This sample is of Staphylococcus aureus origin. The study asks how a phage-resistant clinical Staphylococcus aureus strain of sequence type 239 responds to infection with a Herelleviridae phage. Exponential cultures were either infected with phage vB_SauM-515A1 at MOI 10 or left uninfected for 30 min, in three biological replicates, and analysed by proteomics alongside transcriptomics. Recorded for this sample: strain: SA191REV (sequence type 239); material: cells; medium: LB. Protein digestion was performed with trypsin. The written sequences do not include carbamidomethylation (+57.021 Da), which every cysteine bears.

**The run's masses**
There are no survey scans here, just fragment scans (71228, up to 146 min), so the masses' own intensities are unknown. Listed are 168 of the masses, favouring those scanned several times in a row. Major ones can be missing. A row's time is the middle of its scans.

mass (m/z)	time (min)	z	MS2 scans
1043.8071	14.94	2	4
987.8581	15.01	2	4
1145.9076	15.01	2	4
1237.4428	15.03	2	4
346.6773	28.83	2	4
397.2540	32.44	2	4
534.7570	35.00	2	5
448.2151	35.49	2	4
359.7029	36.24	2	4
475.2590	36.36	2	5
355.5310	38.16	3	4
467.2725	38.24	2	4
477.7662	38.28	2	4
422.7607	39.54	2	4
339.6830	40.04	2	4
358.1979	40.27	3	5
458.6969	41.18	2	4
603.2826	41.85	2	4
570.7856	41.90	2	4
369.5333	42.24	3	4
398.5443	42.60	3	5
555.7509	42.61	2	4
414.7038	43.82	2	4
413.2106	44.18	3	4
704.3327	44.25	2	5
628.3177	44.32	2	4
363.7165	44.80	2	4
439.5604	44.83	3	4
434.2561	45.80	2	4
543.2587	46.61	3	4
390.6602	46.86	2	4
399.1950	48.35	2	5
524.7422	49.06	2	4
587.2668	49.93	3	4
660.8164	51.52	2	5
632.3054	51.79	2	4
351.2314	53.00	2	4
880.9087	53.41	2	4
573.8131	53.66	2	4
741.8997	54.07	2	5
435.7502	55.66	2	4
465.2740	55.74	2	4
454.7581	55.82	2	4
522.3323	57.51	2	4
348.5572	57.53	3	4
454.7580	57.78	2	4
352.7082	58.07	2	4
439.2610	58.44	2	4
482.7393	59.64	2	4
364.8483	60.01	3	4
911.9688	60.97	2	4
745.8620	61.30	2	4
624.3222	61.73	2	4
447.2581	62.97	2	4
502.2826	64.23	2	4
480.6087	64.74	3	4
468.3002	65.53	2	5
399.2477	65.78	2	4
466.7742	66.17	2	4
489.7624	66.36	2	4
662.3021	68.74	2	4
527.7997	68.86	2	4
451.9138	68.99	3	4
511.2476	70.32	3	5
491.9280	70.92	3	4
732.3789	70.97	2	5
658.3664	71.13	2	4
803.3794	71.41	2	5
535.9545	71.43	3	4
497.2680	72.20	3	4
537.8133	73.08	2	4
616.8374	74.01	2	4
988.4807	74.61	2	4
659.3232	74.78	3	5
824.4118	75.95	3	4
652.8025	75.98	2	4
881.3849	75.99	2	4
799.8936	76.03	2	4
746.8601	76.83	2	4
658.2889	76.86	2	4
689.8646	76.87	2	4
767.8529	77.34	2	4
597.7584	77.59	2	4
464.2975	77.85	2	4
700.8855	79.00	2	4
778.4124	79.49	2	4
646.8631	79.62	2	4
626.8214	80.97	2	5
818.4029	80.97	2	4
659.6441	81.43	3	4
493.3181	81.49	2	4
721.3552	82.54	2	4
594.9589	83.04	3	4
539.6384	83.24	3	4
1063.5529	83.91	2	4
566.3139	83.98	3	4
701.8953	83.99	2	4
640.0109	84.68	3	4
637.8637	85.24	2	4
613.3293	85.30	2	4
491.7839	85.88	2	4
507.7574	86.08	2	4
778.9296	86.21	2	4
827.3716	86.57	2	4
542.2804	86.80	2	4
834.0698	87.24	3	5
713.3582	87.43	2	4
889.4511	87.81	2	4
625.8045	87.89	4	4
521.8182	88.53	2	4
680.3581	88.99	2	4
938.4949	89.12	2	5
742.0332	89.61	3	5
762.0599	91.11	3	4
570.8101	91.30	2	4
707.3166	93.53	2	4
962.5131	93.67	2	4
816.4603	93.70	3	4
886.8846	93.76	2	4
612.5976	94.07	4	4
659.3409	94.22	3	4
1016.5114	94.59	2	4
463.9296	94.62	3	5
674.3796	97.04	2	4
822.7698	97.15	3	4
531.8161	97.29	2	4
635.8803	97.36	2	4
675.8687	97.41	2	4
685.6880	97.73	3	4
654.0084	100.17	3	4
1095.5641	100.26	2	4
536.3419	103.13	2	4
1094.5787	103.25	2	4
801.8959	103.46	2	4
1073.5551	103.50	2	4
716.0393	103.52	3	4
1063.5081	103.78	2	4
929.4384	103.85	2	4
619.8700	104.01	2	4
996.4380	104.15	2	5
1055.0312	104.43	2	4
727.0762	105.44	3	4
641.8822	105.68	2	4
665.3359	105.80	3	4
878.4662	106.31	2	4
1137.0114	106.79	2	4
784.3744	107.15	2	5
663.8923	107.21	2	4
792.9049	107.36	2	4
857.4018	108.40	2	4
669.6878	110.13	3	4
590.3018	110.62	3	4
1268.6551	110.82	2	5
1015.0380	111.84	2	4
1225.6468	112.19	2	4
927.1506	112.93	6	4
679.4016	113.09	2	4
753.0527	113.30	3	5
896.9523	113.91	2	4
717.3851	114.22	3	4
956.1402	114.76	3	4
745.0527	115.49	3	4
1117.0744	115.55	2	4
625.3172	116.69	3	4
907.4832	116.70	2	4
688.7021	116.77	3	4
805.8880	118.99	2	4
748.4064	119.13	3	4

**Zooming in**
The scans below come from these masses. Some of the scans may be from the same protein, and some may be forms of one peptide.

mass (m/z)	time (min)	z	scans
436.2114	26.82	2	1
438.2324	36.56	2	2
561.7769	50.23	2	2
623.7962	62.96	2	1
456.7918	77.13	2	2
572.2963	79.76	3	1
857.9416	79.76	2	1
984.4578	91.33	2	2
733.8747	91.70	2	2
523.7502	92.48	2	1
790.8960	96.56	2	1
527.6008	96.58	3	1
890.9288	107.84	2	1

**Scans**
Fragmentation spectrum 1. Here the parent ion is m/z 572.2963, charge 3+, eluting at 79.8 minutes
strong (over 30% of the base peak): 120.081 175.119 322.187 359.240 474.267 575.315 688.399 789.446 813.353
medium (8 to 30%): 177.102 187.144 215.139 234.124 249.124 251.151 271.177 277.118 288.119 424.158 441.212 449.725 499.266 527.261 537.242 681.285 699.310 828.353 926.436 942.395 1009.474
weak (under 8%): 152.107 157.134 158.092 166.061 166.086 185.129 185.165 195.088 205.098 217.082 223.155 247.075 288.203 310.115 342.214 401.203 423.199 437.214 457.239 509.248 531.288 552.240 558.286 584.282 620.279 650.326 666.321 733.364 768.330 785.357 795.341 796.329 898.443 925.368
Peak assignments:
  120.08 imm F
  157.13 AI-28 internal
  158.09 y1-17
  175.12 y1
  185.13 AI internal
  187.14 LT-28 internal
  195.09 HG internal
  215.14 LT internal
  217.08 TD internal
  223.16 IH-28 internal
  249.12 a2
  251.15 IH internal
  271.18 y2-17
  277.12 b2
  288.12 TDA internal
  288.20 y2
  310.12 HGD internal
  342.21 y3-17
  359.24 y3
  401.20 ITDA internal
  423.20 IHGD internal
  424.16 HGDN internal
  437.21 EIHG internal
  457.24 y4-17
  474.27 y4
  499.27 a4
  509.25 b4-18
  527.26 b4
  558.29 y5-17
  575.32 y5
  584.28 b5
  688.40 y6
  699.31 b6
  785.36 a7
  789.45 y7
  795.34 b7-18
  796.33 b7-17
  813.35 b7
  898.44 a8
  926.44 b8
  1009.47 b9-18
Sequence: FEIHGDNLTITDAIR
Posterior probability: 0.99
Next best: none
Protein: Ribosome hibernation promotion factor (hpf, Q99VM3)

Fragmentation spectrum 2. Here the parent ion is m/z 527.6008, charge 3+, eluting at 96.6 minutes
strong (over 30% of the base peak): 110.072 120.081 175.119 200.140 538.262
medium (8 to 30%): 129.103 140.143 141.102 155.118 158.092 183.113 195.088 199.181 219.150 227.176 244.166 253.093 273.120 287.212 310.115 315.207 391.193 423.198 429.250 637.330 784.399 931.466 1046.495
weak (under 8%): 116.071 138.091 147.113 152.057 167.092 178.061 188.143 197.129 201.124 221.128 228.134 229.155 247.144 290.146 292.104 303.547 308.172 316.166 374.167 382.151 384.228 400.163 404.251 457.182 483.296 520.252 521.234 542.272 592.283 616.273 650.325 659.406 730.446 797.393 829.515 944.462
Peak assignments:
  110.07 imm H
  120.08 imm F
  158.09 y1-17
  167.09 GH-28 internal
  175.12 y1
  195.09 GH internal
  199.18 LL-28 internal
  200.14 a2
  219.15 FV-28 internal
  227.18 LL internal
  228.13 b2
  247.14 FV internal
  253.09 HD internal
  273.12 y2-17
  290.15 y2
  308.17 LGH internal
  310.12 GHD internal
  374.17 y3-17
  391.19 y3
  400.16 HDF internal
  423.20 LGHD internal
  457.18 GHDF internal
  520.25 y4-18
  521.23 y4-17
  538.26 y4
  592.28 y9^2
  637.33 y5
  650.33 b6
  784.40 y6
  797.39 b7
  931.47 y7
  944.46 b8
  1046.50 y8
Sequence: NLLGHDFFVFTDR
Posterior probability: 0.99
Next best: none
Protein: Ribosome hibernation promotion factor (hpf, Q99VM3)

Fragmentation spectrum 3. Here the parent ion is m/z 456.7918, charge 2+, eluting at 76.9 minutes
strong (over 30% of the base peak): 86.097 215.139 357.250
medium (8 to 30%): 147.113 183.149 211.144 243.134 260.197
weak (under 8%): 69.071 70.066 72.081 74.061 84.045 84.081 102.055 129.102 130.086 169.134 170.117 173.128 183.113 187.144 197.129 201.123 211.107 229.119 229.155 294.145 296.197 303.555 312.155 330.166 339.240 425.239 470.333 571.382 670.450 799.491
Peak assignments:
  70.07 imm P
  72.08 imm V
  74.06 imm T
  84.05 imm E-18
  84.08 imm K-17
  86.10 imm L/I
  102.06 imm E
  129.10 y1-18
  130.09 y1-17
  147.11 y1
  173.13 VT-28 internal
  183.11 VT-18 internal
  183.15 IP-28 internal
  201.12 VT internal
  211.11 EV-18 internal
  211.14 IP internal
  215.14 a2
  229.12 EV internal
  243.13 b2
  260.20 y2
  312.16 EVT-18 internal
  330.17 EVT internal
  339.24 y3-18
  357.25 y3
  425.24 b4-18
  470.33 y4
  571.38 y5
  670.45 y6
  799.49 y7
Sequence: IEVTIPLK
Posterior probability: 0.99
Next best: none
Protein: Ribosome hibernation promotion factor (hpf, Q99VM3)

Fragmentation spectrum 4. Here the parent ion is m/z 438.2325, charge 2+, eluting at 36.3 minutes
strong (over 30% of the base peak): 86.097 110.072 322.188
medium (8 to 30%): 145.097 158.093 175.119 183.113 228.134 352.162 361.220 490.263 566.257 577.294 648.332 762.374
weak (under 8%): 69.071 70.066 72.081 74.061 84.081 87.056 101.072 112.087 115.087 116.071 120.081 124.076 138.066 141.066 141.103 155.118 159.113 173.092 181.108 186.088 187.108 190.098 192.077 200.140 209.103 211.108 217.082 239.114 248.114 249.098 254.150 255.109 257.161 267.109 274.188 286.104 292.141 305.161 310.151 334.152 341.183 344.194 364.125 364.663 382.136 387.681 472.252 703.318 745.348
Peak assignments:
  72.08 imm V
  86.10 imm L/I
  87.06 imm N
  112.09 imm R-17
  158.09 y1-17
  159.11 VS-28 internal
  175.12 y1
  186.09 NA internal
  187.11 VS internal
  200.14 a2
  211.11 b2-17
  217.08 SE internal
  228.13 b2
  344.19 y3-17
  361.22 y3
  472.25 y4-18
  490.26 y4
  577.29 y5
  648.33 y6
  745.35 y7-17
  762.37 y7
Sequence: LNASEVSR
Posterior probability: 0.70
Next best: none

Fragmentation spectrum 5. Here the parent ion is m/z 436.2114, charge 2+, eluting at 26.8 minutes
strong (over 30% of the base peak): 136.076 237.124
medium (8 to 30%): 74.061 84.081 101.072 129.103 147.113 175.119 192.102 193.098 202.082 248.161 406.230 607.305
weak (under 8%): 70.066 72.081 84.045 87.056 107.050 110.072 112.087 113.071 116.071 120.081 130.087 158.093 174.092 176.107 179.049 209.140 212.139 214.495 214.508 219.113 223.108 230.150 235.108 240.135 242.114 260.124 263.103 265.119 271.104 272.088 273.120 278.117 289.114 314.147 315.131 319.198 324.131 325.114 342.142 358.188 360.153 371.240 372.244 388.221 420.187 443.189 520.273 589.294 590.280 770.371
Peak assignments:
  74.06 a1
  84.08 imm K-17
  87.06 imm N
  129.10 y1-18
  130.09 y1-17
  136.08 imm Y
  147.11 y1
  202.08 SN internal
  230.15 y2-18
  237.12 a2
  242.11 SAT-18 internal
  248.16 y2
  260.12 SAT internal
  265.12 b2
  271.10 SNS-18 internal
  273.12 NSA internal
  289.11 SNS internal
  319.20 y3
  360.15 SNSA internal
  388.22 y4-18
  406.23 y4
  520.27 y5
  589.29 y6-18
  590.28 y6-17
  607.31 y6
  770.37 y7
Sequence: TYSNSATK
Posterior probability: 0.99
Next best: none
Protein: Ribosome hibernation promotion factor (hpf, Q99VM3)

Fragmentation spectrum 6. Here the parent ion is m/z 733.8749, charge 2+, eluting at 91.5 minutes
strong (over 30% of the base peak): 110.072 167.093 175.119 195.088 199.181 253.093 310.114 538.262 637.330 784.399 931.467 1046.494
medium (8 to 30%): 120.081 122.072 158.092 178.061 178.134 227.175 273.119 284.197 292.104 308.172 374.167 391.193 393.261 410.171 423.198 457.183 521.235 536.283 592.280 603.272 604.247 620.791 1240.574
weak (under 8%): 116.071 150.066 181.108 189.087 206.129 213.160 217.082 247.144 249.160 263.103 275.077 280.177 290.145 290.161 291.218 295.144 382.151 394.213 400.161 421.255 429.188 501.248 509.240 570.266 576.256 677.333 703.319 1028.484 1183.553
Relative to scan 2, the neutral mass is about 114.05 Da lighter. Shared peaks include that scan's y2, y3, y4, y5, y6, y7, y8 and y9^2. Shifted by that mass: scan 2's b6 to 536.28 (b5 here).
Peak assignments:
  110.07 imm H
  120.08 imm F
  158.09 y1-17
  167.09 GH-28 internal
  175.12 y1
  189.09 TD-28 internal
  195.09 GH internal
  199.18 a2
  217.08 TD internal
  227.18 b2
  247.14 FV internal
  253.09 HD internal
  263.10 DF internal
  273.12 y2-17
  284.20 b3
  290.15 y2
  295.14 FF internal
  308.17 LGH internal
  310.11 GHD internal
  374.17 y3-17
  391.19 y3
  393.26 a4
  394.21 FFV internal
  400.16 HDF internal
  410.17 DFF internal
  421.26 b4
  423.20 LGHD internal
  457.18 GHDF internal
  509.24 DFFV internal
  521.24 y4-17
  536.28 b5
  538.26 y4
  592.28 y9^2
  620.79 y10^2
  637.33 y5
  677.33 y11^2
  784.40 y6
  931.47 y7
  1028.48 y8-18
  1046.49 y8
  1183.55 y9
  1240.57 y10
Sequence: LLGHDFFVFTDR
Posterior probability: 0.99
Next best: none
Protein: Ribosome hibernation promotion factor (hpf, Q99VM3)

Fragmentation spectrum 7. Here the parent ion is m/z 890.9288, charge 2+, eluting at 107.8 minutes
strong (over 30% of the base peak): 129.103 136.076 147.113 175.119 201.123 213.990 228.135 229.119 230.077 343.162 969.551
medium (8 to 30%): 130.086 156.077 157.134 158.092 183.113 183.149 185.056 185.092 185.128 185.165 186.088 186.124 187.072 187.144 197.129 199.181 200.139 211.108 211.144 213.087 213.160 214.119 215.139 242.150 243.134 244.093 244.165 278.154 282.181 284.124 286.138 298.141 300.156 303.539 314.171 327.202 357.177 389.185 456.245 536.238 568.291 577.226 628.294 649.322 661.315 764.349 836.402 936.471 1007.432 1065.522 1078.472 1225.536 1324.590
Peak assignments: -
Sequence: none found

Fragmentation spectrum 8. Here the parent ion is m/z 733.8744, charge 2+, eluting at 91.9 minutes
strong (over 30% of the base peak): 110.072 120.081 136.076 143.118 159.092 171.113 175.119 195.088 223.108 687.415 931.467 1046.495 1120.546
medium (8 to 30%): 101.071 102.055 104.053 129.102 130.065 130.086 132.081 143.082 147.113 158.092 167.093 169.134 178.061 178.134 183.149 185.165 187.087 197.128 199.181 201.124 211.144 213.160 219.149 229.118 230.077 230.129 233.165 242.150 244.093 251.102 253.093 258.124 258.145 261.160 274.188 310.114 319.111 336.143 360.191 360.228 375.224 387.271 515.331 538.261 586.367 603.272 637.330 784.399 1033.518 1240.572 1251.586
The same precursor as scan 6 and at about the same time. Shared peaks include that scan's y1, y4, y5, y6, y7, y8 and y10.
Peak assignments:
  110.07 imm H
  120.08 imm F
  158.09 y1-17
  175.12 y1
  199.18 a2
  310.11 GHD internal
  538.26 y4
  637.33 y5
  784.40 y6
  931.47 y7
  1046.50 y8
  1240.57 y10
Sequence: LLGHDFFVFTDR
Posterior probability: 0.99
Next best: none
Protein: Ribosome hibernation promotion factor (hpf, Q99VM3)

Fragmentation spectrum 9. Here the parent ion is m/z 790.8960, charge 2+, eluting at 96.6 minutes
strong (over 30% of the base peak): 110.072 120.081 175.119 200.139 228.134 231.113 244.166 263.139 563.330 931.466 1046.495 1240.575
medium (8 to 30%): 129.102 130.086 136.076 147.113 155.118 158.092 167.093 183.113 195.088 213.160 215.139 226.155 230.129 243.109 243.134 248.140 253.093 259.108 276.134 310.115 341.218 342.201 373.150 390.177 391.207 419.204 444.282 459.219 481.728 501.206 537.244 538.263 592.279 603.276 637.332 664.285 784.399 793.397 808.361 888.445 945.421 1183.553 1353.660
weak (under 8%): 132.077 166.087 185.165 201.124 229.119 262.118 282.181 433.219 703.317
Same neutral mass as scan 2, in a different charge state and at about the same time. The peaks in common include scan 2's b2, y1, y4, y5, y6, y7, y8 and y9^2.
Peak assignments:
  110.07 imm H
  120.08 imm F
  158.09 y1-17
  167.09 GH-28 internal
  175.12 y1
  195.09 GH internal
  200.14 a2
  228.13 b2
  253.09 HD internal
  310.12 GHD internal
  341.22 b3
  538.26 y4
  592.28 y9^2
  637.33 y5
  784.40 y6
  931.47 y7
  1046.50 y8
  1183.55 y9
  1240.58 y10
  1353.66 y11
Sequence: NLLGHDFFVFTDR
Posterior probability: 0.99
Next best: none
Protein: Ribosome hibernation promotion factor (hpf, Q99VM3)

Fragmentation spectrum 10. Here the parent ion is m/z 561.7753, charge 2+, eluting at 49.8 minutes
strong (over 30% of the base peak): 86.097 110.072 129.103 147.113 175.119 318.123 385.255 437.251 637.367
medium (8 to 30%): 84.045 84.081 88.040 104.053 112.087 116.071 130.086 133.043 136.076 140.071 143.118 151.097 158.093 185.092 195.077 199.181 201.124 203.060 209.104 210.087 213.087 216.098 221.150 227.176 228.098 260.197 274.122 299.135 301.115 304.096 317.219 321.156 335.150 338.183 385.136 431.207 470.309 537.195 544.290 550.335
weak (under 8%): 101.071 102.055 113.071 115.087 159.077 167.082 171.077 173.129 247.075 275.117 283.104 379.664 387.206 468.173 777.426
Peak assignments:
  84.05 imm E-18
  86.10 imm L/I
  88.04 imm D
  102.06 a1
  112.09 imm R-17
  136.08 imm Y
  158.09 y1-17
  175.12 y1
  185.09 a2
  195.08 b2-18
  213.09 b2
  321.16 y2-17
  338.18 y2
  385.14 b4
  437.25 y3
  468.17 b5-18
  550.34 y4
  637.37 y5
  777.43 y7-18
Sequence: ET[Dehydrated]DGTSIVYR
Posterior probability: 0.40
Next best: ETDGT[Dehydrated]SIVYR - 0.25; E[Dehydrated]TDGTSIVYR - 0.20
Protein: Ribosome hibernation promotion factor (hpf, Q99VM3)

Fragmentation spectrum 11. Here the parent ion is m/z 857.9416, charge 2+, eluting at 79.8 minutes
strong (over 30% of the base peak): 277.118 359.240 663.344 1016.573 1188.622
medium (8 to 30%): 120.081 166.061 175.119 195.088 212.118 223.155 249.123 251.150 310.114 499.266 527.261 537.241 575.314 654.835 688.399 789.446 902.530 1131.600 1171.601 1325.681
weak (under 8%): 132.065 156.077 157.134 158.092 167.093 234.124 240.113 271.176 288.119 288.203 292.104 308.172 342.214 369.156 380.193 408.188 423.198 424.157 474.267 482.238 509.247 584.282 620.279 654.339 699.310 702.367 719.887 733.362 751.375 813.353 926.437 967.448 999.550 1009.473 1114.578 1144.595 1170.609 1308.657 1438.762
Same neutral mass as scan 1, at another charge and at about the same time. Recurring here: that scan's b8, y1, y2, y3, y4, y5, y6 and y7.
Peak assignments:
  120.08 imm F
  158.09 y1-17
  167.09 HG-28 internal
  175.12 y1
  195.09 HG internal
  223.16 IH-28 internal
  249.12 a2
  251.15 IH internal
  271.18 y2-17
  277.12 b2
  288.12 TDA internal
  288.20 y2
  308.17 IHG internal
  310.11 HGD internal
  342.21 y3-17
  359.24 y3
  380.19 EIH internal
  423.20 IHGD internal
  424.16 HGDN internal
  474.27 y4
  499.27 a4
  509.25 b4-18
  527.26 b4
  575.31 y5
  584.28 b5
  654.34 y12-18^2
  654.84 y12-17^2
  663.34 y12^2
  688.40 y6
  699.31 b6
  719.89 y13^2
  789.45 y7
  813.35 b7
  902.53 y8
  926.44 b8
  999.55 y9-17
  1009.47 b9-18
  1016.57 y9
  1114.58 y10-17
  1131.60 y10
  1170.61 y11-18
  1171.60 y11-17
  1188.62 y11
  1308.66 y12-17
  1325.68 y12
  1438.76 y13
Sequence: FEIHGDNLTITDAIR
Posterior probability: 0.99
Next best: none
Protein: Ribosome hibernation promotion factor (hpf, Q99VM3)

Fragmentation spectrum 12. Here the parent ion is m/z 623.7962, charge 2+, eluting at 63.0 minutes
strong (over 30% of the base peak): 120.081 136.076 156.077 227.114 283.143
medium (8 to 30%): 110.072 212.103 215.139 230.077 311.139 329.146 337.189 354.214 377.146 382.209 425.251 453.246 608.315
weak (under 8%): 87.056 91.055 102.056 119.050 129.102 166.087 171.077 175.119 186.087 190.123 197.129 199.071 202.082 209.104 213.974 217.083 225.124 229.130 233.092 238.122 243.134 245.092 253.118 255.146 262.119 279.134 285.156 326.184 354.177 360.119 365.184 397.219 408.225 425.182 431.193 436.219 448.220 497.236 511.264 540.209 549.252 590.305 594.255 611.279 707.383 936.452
Peak assignments:
  87.06 imm N
  110.07 imm H
  120.08 imm F
  136.08 imm Y
  156.08 y1
  186.09 NA internal
  197.13 VP internal
  202.08 ND-28 internal
  209.10 y2-18
  212.10 PN internal
  227.11 y2
  230.08 ND internal
  262.12 FN internal
  283.14 a2
  285.16 NAV internal
  311.14 b2
  326.18 y3
  329.15 NDV internal
  377.15 FND internal
  382.21 VPNA internal
  397.22 y4
  425.18 b3
  453.25 PNAVA internal
  511.26 y5
  540.21 b4
  608.32 y6
  707.38 y7
  936.45 y9
Sequence: YFNDVPNAVAH
Posterior probability: 0.99
Next best: none
Protein: Ribosome hibernation promotion factor (hpf, Q99VM3)

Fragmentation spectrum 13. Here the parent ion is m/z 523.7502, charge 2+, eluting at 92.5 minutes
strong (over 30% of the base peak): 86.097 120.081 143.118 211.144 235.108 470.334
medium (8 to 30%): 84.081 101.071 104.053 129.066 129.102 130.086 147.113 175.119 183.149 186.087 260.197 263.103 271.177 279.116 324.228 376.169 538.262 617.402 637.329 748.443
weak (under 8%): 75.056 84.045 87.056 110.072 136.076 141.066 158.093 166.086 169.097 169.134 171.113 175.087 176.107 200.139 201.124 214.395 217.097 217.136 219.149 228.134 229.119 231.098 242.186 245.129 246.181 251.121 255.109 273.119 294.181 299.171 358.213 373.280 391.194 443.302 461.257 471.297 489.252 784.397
Against scan 8, the neutral mass is about 420.25 Da lighter. Shared peaks include scan 8's y1, y4, y5 and y6.
Peak assignments:
  120.08 imm F
  158.09 y1-17
  175.12 y1
  235.11 a2
  263.10 b2
  273.12 y2-17
  391.19 y3
  538.26 y4
  637.33 y5
  784.40 y6
Sequence: DFFVFTDR
Posterior probability: 0.80
Next best: none
Protein: Ribosome hibernation promotion factor (hpf, Q99VM3), if the peptide is right

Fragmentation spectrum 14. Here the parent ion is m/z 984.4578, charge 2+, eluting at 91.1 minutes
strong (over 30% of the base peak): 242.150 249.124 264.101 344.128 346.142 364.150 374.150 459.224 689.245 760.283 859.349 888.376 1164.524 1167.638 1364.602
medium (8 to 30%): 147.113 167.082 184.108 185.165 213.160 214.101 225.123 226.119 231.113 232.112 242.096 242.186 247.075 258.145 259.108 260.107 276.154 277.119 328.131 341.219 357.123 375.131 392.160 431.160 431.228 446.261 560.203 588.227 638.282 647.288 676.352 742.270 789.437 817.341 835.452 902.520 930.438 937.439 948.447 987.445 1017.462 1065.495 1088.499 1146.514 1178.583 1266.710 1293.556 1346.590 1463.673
Peak assignments:
  247.08 y2-17
  249.12 a2
  259.11 b2-18
  264.10 y2
  277.12 b2
  341.22 VLQ internal
  344.13 PMD internal
  346.14 b3-18
  364.15 b3
  374.15 y3-18
  375.13 y3-17
  392.16 y3
  431.16 PMDS internal
  459.22 b4-18
  560.20 PMDSE internal
  638.28 b11-18^2
  647.29 b11^2
  689.25 PMDSEE internal
  930.44 b8-18
  948.45 b8
  1017.46 b9-18
  1146.51 b10-18
  1164.52 b10
  1293.56 b11
  1346.59 b12-18
  1364.60 b12
  1463.67 b13
Sequence: EFSLKPMDSEEAVLQMN
Posterior probability: 0.99
Next best: none
Protein: Ribosome hibernation promotion factor (hpf, Q99VM3)

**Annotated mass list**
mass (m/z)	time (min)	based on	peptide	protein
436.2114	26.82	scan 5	TYSNSATK	hpf
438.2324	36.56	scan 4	LNASEVSR (uncertain)	-
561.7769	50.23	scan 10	ET[Dehydrated]DGTSIVYR (site uncertain)	hpf
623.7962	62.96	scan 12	YFNDVPNAVAH	hpf
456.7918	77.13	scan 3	IEVTIPLK	hpf
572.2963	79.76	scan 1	FEIHGDNLTITDAIR	hpf
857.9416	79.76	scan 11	FEIHGDNLTITDAIR	hpf
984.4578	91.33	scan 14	EFSLKPMDSEEAVLQMN	hpf
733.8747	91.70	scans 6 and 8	LLGHDFFVFTDR	hpf
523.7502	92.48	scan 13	DFFVFTDR (uncertain)	hpf, if the peptide is right
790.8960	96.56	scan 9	NLLGHDFFVFTDR	hpf
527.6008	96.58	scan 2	NLLGHDFFVFTDR	hpf
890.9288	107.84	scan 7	unassigned	-

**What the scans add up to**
- Scans 1, 2, 3, 5, 6, 8, 9, 10, 11, 12 and 14: 8 peptides of Ribosome hibernation promotion factor (hpf, Q99VM3). These scans cover residues 4-18, 31-41, 46-61 and 138-176 of its 190 residues. Scan 13 may belong here too.